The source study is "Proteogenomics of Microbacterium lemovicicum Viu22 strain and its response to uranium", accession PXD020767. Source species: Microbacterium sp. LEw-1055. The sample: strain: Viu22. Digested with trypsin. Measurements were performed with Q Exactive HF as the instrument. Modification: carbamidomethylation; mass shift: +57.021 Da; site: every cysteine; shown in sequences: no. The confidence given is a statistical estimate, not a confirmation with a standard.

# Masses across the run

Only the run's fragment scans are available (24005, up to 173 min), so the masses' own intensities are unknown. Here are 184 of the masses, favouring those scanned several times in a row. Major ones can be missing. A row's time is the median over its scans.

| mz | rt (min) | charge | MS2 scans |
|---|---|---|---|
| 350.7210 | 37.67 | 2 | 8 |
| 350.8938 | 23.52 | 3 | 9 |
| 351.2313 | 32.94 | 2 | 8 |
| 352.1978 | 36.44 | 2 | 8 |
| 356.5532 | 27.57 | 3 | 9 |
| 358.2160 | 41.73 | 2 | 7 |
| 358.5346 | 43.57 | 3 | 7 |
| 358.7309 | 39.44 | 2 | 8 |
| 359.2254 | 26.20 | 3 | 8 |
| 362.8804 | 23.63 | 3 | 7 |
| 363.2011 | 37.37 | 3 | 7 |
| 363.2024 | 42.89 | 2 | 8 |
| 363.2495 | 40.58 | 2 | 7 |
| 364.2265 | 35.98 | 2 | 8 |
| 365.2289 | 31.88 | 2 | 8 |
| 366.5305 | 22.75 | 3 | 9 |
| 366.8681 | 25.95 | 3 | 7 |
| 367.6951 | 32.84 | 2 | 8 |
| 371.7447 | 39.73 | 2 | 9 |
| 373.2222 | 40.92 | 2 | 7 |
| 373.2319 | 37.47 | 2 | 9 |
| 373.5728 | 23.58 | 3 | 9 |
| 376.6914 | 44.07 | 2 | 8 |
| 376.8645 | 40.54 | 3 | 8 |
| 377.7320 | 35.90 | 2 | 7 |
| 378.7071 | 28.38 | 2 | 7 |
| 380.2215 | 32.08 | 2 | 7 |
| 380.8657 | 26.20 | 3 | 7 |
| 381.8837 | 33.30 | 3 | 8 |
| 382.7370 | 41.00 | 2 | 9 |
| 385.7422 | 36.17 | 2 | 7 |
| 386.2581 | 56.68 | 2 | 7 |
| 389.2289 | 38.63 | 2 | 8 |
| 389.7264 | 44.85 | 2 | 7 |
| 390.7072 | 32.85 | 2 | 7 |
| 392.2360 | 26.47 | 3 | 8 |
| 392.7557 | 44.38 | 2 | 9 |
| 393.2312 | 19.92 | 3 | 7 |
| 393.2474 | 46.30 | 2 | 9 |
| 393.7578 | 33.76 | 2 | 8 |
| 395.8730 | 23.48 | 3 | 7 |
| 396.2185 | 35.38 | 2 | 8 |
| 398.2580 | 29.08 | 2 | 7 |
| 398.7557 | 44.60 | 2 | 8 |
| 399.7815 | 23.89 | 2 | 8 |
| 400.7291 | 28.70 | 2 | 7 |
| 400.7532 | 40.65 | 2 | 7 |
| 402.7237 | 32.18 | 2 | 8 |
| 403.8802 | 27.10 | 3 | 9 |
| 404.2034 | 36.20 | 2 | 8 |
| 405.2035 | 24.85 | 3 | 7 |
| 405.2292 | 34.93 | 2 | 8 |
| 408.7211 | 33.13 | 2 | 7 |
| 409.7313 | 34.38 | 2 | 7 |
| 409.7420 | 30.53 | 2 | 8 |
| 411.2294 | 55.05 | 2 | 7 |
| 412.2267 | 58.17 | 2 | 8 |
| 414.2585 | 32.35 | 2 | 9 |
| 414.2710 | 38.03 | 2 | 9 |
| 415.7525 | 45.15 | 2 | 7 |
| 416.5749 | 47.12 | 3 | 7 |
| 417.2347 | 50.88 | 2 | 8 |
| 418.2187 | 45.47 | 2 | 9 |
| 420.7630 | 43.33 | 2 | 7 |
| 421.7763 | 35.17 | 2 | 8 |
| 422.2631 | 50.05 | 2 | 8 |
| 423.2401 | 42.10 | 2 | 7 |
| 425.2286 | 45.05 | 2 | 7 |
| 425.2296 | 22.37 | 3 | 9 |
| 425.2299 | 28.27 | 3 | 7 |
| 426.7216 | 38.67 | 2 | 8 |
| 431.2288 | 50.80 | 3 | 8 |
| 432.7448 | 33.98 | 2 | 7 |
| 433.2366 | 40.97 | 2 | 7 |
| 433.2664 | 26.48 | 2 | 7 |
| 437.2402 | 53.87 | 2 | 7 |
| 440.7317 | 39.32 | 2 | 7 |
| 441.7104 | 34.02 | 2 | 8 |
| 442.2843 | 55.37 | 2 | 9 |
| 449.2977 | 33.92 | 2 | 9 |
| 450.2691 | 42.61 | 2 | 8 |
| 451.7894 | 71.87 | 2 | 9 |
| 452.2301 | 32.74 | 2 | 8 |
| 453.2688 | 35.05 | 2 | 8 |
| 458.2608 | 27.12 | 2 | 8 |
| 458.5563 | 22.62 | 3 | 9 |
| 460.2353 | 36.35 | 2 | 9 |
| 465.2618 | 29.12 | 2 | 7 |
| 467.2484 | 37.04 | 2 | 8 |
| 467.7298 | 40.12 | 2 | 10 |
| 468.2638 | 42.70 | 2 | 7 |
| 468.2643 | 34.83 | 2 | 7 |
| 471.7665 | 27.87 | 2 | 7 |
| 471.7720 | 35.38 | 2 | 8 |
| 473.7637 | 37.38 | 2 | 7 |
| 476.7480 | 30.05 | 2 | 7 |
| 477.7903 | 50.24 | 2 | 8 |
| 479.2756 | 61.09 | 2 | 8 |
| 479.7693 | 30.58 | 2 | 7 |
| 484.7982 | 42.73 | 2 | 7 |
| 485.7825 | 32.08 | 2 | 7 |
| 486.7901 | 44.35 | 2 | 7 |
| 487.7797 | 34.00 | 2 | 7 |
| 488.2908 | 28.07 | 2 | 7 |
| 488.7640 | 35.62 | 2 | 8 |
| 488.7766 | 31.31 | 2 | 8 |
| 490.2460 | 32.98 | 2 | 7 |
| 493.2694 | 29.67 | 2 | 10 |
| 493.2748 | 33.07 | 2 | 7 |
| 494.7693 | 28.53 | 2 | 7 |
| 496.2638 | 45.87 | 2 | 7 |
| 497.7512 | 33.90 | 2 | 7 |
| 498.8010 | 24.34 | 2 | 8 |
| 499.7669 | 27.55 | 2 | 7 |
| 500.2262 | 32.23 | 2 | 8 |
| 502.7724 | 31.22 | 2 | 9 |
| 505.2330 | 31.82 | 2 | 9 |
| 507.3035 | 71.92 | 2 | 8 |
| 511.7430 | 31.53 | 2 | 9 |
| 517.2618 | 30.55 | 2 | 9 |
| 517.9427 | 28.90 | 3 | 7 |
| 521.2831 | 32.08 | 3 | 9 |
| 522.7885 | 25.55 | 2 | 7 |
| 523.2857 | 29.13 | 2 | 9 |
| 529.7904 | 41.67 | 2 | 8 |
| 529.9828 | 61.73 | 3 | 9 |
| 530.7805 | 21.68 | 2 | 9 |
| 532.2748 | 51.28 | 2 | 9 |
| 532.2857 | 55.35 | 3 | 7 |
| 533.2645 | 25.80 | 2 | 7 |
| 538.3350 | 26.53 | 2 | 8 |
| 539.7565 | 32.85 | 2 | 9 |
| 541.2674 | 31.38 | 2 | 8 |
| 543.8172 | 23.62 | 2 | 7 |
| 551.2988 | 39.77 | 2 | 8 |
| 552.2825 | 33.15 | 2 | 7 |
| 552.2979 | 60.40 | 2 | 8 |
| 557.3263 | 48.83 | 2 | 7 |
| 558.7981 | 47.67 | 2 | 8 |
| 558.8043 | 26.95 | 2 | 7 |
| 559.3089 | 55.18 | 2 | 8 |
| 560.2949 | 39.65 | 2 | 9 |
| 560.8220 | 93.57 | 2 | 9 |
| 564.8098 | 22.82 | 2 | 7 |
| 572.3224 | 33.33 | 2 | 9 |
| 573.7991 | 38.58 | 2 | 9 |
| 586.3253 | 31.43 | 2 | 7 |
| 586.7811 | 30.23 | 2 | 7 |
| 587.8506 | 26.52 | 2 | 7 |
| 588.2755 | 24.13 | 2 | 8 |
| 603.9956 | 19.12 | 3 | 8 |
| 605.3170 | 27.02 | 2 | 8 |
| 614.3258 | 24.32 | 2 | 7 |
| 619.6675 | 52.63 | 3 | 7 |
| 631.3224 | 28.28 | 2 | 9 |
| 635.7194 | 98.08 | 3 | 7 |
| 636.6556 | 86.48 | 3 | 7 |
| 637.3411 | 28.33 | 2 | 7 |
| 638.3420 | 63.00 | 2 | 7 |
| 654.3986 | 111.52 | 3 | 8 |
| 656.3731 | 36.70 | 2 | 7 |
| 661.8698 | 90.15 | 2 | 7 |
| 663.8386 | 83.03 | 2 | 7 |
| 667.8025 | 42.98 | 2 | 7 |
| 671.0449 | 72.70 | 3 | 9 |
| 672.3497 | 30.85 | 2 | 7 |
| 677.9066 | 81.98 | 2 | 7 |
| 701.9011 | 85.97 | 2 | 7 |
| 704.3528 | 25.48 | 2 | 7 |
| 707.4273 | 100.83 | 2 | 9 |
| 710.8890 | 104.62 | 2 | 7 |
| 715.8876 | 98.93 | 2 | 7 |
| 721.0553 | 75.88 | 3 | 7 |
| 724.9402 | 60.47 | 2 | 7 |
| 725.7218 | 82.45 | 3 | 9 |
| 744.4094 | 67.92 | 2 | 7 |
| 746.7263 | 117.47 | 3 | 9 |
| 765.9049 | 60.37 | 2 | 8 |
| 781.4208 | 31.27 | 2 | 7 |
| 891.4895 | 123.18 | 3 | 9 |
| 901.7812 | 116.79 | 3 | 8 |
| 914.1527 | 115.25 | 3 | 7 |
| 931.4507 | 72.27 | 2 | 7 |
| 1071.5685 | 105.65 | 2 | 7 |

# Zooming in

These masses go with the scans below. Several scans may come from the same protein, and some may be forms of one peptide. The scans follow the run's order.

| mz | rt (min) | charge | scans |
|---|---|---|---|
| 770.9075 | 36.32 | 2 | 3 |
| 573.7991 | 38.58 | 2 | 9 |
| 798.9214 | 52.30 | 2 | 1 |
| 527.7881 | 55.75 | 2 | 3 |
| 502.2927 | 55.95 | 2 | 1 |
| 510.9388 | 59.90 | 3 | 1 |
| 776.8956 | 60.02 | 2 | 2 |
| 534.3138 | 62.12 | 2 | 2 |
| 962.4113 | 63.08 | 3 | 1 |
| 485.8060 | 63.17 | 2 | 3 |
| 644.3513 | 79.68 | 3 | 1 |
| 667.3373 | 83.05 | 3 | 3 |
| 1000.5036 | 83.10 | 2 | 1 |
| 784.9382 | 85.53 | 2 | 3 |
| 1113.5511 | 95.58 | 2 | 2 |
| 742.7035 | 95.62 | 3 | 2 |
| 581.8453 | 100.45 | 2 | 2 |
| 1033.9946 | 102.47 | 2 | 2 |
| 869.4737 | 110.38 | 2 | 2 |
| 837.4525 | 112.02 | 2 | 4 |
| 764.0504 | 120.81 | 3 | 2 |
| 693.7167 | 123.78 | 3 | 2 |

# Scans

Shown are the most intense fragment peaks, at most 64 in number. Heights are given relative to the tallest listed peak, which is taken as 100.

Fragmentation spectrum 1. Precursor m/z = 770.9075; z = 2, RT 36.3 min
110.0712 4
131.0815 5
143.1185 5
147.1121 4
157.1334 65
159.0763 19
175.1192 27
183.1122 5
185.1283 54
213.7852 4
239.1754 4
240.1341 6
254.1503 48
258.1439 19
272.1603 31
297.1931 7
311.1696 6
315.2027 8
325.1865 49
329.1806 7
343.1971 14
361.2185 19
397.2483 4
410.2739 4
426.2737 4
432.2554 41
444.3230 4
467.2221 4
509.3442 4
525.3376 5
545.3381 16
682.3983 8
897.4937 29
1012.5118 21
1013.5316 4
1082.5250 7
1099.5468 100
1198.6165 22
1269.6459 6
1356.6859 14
Identified fragments:
175.1192  y1
361.2185  y3
432.2554  y4
545.3381  y5
682.3983  y6
897.4937  y8
1012.5118  y9
1099.5468  y10
1198.6165  y11
1269.6459  y12
1356.6859  y13
185.1283  b2
272.1603  b3
343.1971  b4
1082.5250  y10-NH3
254.1503  b3-H2O
325.1865  b4-H2O
157.1334  a2
315.2027  a4
131.0815  int(SA-CO)
159.0763  int(SA)
240.1341  int(SAV-H2O)
258.1439  int(SAV)
110.0712  immonium H
Peptide matches: {"ALSAVSDQSHIASVR": "very high"}

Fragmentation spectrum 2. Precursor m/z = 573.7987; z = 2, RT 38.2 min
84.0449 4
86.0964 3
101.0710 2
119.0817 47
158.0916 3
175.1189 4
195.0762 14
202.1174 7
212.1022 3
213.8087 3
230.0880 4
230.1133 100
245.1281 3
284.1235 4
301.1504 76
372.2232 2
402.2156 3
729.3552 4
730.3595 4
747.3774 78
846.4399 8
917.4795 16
Identified fragments:
175.1189  y1
747.3774  y7
846.4399  y8
917.4795  y9
230.1133  b2
301.1504  b3
158.0916  y1-NH3
402.2156  y3-NH3
212.1022  b2-H2O
284.1235  b3-NH3
202.1174  a2
245.1281  int(PF)
84.0449  immonium Q-NH3
101.0710  immonium Q
Peptide matches: {"TQAVPSSGPFR": "high"}

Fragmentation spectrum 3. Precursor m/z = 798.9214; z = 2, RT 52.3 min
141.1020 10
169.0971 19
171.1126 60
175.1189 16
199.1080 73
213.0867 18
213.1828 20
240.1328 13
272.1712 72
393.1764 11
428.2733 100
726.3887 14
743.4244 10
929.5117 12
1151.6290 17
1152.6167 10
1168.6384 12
Identified fragments:
175.1189  y1
272.1712  y2
428.2733  y3
743.4244  y6
929.5117  y8
1168.6384  y11
726.3887  y6-NH3
1151.6290  y11-NH3
213.0867  b2-H2O
141.1020  int(PA-CO)
169.0971  int(PA)
171.1126  int(TP-CO)
199.1080  int(TP)
240.1328  int(PAA)
Peptide matches: {"[Acetyl]-STPTPAASVISDRPR": "high"}

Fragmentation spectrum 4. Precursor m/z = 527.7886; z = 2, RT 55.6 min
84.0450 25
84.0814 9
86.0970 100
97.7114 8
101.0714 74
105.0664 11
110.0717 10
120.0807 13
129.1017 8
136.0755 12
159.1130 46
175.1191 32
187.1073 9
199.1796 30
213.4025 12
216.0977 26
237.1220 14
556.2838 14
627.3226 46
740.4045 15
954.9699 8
Identified fragments:
175.1191  y1
556.2838  y4
627.3226  y5
740.4045  y6
187.1073  b2
159.1130  a2
216.0977  int(SQ)
84.0450  immonium Q-NH3
86.0970  immonium L/I
101.0714  immonium Q
120.0807  immonium F
136.0755  immonium Y
Peptide matches: {"VSQLAFAYR": "very high"}

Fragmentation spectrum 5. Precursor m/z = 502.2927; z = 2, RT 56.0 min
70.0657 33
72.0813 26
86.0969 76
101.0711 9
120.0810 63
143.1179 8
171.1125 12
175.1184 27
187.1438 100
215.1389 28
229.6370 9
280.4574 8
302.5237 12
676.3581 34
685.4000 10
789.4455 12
Identified fragments:
175.1184  y1
676.3581  y6
789.4455  y7
215.1389  b2
187.1438  a2
72.0813  immonium V
86.0969  immonium L/I
Peptide matches: {"TLISVDVTR": "high"}

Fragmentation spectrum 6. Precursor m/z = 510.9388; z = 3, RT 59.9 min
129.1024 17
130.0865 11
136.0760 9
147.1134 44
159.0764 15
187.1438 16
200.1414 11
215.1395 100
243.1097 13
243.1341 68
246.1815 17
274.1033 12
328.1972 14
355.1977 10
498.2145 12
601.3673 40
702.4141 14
Identified fragments:
147.1134  y1
246.1815  y2
601.3673  y6
702.4141  y7
243.1341  b2
129.1024  y1-H2O
130.0865  y1-NH3
215.1395  a2
159.0764  int(TG)
243.1097  int(GAN)
274.1033  int(TGD)
Peptide matches: {"LELTGDEATGANIVK": "high"}

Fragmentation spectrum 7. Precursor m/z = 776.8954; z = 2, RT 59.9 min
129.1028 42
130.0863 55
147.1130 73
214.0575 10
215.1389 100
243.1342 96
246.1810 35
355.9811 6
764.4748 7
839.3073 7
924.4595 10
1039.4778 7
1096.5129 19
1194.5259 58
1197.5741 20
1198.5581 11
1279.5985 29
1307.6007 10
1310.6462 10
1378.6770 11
Compared with scan 6, this peptide measures about 21.98 Da heavier. Recurring here: that scan's b2, y1 and y2.
Identified fragments:
147.1130  y1
246.1810  y2
924.4595  y9
1096.5129  y11
1197.5741  y12
1310.6462  y13
243.1342  b2
1194.5259  b12
1307.6007  b13
129.1028  y1-H2O
130.0863  y1-NH3
215.1389  a2
Peptide matches: {"LELTGDEATGANIVK + a sodium ion in place of a proton (+21.982 Da) (site open)": "high"}

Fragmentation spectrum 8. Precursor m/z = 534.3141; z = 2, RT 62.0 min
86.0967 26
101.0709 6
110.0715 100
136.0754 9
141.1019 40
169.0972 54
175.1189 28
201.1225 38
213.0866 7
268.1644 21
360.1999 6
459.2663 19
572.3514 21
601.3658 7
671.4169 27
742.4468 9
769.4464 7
Identified fragments:
175.1189  y1
360.1999  y3
459.2663  y4
572.3514  y5
671.4169  y6
742.4468  y7
201.1225  a2
141.1019  int(PA-CO)
169.0972  int(PA)
268.1644  int(PAV)
86.0967  immonium L/I
101.0709  immonium Q
Peptide matches: {"DIPAVIVQGR": "very high"}

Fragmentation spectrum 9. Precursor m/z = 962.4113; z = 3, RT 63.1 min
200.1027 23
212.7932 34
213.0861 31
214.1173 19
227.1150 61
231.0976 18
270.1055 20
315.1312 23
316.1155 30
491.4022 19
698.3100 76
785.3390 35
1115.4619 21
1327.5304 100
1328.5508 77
Identified fragments:
227.1150  y2
698.3100  y7
785.3390  y8
1115.4619  y12
1327.5304  y14
200.1027  int(AQ)
213.0861  int(PD)
214.1173  int(AAA)
231.0976  int(TE)
315.1312  int(DAQ)
316.1155  int(AED)
Peptide matches: {"GLTEETEAAAEDAQAAPDGSADSPEGSTHA": "low"}

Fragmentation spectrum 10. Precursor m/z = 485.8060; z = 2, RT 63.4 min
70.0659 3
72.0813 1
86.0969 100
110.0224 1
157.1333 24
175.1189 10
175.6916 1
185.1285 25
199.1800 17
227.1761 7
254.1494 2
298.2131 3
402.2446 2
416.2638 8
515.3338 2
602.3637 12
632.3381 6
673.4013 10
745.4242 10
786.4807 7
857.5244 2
Identified fragments:
175.1189  y1
416.2638  y4
515.3338  y5
602.3637  y6
673.4013  y7
786.4807  y8
857.5244  y9
185.1285  b2
298.2131  b3
157.1333  a2
72.0813  immonium V
86.0969  immonium L/I
Peptide matches: {"LALASVGALR": "very high"}

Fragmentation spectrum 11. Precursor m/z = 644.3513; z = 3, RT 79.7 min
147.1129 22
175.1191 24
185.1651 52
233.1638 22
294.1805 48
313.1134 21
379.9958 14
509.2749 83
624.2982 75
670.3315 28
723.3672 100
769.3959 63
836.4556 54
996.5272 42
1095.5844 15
Identified fragments:
147.1129  y1
294.1805  y2
509.2749  y5
624.2982  y6
723.3672  y7
836.4556  y8
670.3315  b7
769.3959  b8
996.5272  b11
1095.5844  b12
233.1638  a2
Peptide matches: {"FLGGHGTVIGGVIVDGGTFK": "high"}

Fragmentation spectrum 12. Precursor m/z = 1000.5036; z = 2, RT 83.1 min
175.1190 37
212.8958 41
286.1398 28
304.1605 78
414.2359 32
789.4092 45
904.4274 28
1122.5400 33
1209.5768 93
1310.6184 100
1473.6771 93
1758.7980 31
Identified fragments:
175.1190  y1
304.1605  y2
789.4092  y7
904.4274  y8
1122.5400  y10
1209.5768  y11
1310.6184  y12
1473.6771  y13
1758.7980  y16
414.2359  b4
286.1398  int(IGD)
Peptide matches: {"KIGDLYTSFADTAAIEER": "very high"}

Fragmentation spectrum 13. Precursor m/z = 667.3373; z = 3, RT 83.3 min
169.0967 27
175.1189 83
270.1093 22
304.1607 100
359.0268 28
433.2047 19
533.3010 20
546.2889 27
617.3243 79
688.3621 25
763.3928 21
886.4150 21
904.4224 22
Identified fragments:
175.1189  y1
304.1607  y2
433.2047  y3
546.2889  y4
617.3243  y5
688.3621  y6
Peptide matches: {"KIGDLYTSFADTAAIEER": "high"}

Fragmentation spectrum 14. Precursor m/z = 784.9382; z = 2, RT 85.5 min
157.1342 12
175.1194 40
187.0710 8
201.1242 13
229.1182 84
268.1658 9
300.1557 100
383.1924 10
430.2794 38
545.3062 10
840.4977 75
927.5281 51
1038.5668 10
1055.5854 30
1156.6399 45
Identified fragments:
175.1194  y1
430.2794  y4
545.3062  y5
840.4977  y8
927.5281  y9
1055.5854  y10
1156.6399  y11
229.1182  b2
300.1557  b3
1038.5668  y10-NH3
201.1242  a2
187.0710  int(DA)
Peptide matches: {"LDALTQSPVVDALAR": "very high"}

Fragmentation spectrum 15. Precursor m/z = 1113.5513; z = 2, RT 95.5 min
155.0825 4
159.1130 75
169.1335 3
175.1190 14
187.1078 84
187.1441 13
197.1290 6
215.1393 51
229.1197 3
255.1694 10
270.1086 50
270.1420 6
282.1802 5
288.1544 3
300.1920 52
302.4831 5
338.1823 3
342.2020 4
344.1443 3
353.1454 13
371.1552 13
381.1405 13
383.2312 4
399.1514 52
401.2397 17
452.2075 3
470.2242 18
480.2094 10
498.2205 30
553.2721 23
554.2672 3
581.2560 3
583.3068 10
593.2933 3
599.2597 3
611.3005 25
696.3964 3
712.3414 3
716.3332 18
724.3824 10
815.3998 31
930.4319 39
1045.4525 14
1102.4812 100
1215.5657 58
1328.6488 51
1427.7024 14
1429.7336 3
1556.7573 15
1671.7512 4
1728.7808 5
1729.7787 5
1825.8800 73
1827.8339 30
Identified fragments:
175.1190  y1
338.1823  y2
553.2721  y5
716.3332  y6
815.3998  y7
930.4319  y8
1045.4525  y9
1102.4812  y10
1215.5657  y11
1328.6488  y12
1556.7573  y14
187.1078  b2
300.1920  b3
401.2397  b4
282.1802  b3-H2O
383.2312  b4-H2O
159.1130  a2
155.0825  int(PG)
187.1441  int(LT-CO)
197.1290  int(LT-H2O)
215.1393  int(LT)
229.1197  int(EV)
270.1086  int(PGD)
342.2020  int(EVL)
344.1443  int(DEV)
371.1552  int(TPGD)
399.1514  int(PGDE)
498.2205  int(PGDEV)
611.3005  int(PGDEVL)
Peptide matches: {"SVLTPGDEVLLGDDVYGGTYR": "very high"}

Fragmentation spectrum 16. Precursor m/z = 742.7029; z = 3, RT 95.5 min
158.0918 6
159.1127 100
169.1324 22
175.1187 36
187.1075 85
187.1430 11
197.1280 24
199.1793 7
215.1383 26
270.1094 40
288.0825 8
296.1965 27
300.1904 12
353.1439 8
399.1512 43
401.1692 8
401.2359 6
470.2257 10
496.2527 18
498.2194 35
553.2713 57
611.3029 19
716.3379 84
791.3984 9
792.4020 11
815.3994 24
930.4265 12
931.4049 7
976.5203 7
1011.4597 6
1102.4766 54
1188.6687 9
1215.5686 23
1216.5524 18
Same neutral mass as scan 15, at another charge and at about the same time. Recurring here: that scan's b4, y1, y5, y6, y7, y8, y10 and y11.
Identified fragments:
175.1187  y1
496.2527  y4
553.2713  y5
716.3379  y6
815.3994  y7
930.4265  y8
1102.4766  y10
1215.5686  y11
187.1075  b2
300.1904  b3
401.2359  b4
158.0918  y1-NH3
159.1127  a2
187.1430  int(LT-CO)
197.1280  int(LT-H2O)
215.1383  int(LT)
270.1094  int(PGD)
288.0825  int(GDD)
399.1512  int(PGDE)
498.2194  int(PGDEV)
611.3029  int(PGDEVL)
Peptide matches: {"SVLTPGDEVLLGDDVYGGTYR": "very high"}

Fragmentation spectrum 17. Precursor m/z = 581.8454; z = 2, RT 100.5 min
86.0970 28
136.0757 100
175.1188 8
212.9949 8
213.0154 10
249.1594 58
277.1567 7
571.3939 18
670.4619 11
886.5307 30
Identified fragments:
175.1188  y1
571.3939  y5
670.4619  y6
886.5307  y8
277.1567  b2
249.1594  a2
86.0970  immonium L/I
136.0757  immonium Y
Peptide matches: {"YLTDVVALLR": "high"}

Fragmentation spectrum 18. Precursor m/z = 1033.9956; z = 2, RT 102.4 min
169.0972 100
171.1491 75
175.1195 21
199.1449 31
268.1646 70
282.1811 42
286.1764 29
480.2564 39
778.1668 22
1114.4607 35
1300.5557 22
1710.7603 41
Identified fragments:
175.1195  y1
480.2564  y4
1114.4607  y9
1300.5557  y10
1710.7603  y14
199.1449  b2
286.1764  b3
268.1646  b3-H2O
171.1491  a2
169.0972  int(AP)
282.1811  int(PAL)
Peptide matches: {"VVSAPALEWFDEQDAAYR": "high"}

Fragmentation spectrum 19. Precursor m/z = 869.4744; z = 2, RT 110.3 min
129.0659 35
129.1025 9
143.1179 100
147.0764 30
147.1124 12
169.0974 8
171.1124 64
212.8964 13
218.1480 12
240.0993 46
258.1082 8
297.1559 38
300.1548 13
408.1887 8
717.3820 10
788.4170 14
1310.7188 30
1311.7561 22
Identified fragments:
147.1124  y1
218.1480  y2
717.3820  y7
788.4170  y8
1310.7188  y13
171.1124  b2
300.1548  b3
129.1025  y1-H2O
143.1179  a2
169.0974  int(PA)
240.0993  int(EQ-H2O)
258.1082  int(EQ)
297.1559  int(QPA)
Peptide matches: {"GIEQPAQLIAEAVAEAK": "high"}

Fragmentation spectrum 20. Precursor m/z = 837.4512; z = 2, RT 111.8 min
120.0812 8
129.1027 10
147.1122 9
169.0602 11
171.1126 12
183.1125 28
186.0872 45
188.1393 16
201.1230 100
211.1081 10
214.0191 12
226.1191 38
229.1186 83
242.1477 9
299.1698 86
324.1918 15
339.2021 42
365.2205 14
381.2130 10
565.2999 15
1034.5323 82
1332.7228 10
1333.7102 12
Identified fragments:
147.1122  y1
365.2205  y3
565.2999  y5
1034.5323  y9
1332.7228  y12
229.1186  b2
129.1027  y1-H2O
211.1081  b2-H2O
324.1918  b3-H2O
381.2130  b4-H2O
201.1230  a2
171.1126  int(IG)
186.0872  int(GQ)
226.1191  int(PQ)
299.1698  int(IGQ)
339.2021  int(QLP)
120.0812  immonium F
Peptide matches: {"EVIGQLPQLMAEFAK": "high"}

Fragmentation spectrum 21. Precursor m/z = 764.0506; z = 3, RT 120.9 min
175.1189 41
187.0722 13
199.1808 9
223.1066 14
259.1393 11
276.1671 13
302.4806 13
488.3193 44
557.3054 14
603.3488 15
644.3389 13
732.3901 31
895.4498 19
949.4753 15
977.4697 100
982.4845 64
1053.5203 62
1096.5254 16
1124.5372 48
Identified fragments:
175.1189  y1
276.1671  y2
488.3193  y4
603.3488  y5
732.3901  y6
895.4498  y7
982.4845  y8
1053.5203  y9
557.3054  b5
644.3389  b6
977.4697  b9
1124.5372  b10
259.1393  y2-NH3
949.4753  a9
187.0722  int(AD)
Peptide matches: {"RADTLSFGEFLASYEDLVTR": "very high"}

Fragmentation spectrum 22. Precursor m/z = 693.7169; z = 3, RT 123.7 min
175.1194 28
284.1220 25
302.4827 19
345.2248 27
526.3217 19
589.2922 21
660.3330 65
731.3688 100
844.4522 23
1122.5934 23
Identified fragments:
175.1194  y1
345.2248  y3
589.2922  y5
660.3330  y6
731.3688  y7
844.4522  y8
526.3217  b5
1122.5934  b11
284.1220  int(PAD)
Peptide matches: {"PLLTTPADLAELIAAEDAVR": "high"}

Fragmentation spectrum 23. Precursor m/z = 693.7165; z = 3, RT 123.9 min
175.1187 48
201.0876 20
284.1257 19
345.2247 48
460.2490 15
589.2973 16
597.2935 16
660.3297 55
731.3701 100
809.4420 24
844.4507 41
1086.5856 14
The same precursor as scan 22 and at about the same time. Shared peaks include scan 22's y1, y3, y5, y6, y7 and y8.
Identified fragments:
175.1187  y1
345.2247  y3
460.2490  y4
589.2973  y5
660.3297  y6
731.3701  y7
844.4507  y8
1086.5856  y10
809.4420  b8
201.0876  int(AE)
284.1257  int(PAD)
Peptide matches: {"PLLTTPADLAELIAAEDAVR": "high"}

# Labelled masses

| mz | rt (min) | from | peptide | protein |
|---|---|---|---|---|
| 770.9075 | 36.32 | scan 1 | ALSAVSDQSHIASVR | - |
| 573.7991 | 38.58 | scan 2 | TQAVPSSGPFR | - |
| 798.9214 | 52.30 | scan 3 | [Acetyl]-STPTPAASVISDRPR | - |
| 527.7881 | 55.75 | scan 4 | VSQLAFAYR | - |
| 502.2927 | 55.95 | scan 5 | TLISVDVTR | - |
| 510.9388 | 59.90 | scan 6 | LELTGDEATGANIVK | - |
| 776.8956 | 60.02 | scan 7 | LELTGDEATGANIVK with a sodium ion in place of a proton (+21.982 Da); the site is not settled | - |
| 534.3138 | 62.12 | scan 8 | DIPAVIVQGR | - |
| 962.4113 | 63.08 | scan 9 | GLTEETEAAAEDAQAAPDGSADSPEGSTHA (uncertain) | - |
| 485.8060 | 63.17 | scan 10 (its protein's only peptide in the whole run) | LALASVGALR | DUF4916 domain-containing protein (A0A2T7WJS6) (rests on one peptide) |
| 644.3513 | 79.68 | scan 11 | FLGGHGTVIGGVIVDGGTFK | - |
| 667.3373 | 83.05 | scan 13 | KIGDLYTSFADTAAIEER | - |
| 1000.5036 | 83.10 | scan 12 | KIGDLYTSFADTAAIEER | - |
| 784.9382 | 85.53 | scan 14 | LDALTQSPVVDALAR | - |
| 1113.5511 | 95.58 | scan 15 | SVLTPGDEVLLGDDVYGGTYR | - |
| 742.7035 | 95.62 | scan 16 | SVLTPGDEVLLGDDVYGGTYR | - |
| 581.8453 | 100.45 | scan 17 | YLTDVVALLR | - |
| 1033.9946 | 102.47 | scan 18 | VVSAPALEWFDEQDAAYR | - |
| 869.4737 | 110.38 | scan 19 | GIEQPAQLIAEAVAEAK | - |
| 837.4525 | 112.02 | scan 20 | EVIGQLPQLMAEFAK | - |
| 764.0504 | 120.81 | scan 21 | RADTLSFGEFLASYEDLVTR | - |
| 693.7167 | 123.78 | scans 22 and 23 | PLLTTPADLAELIAAEDAVR | - |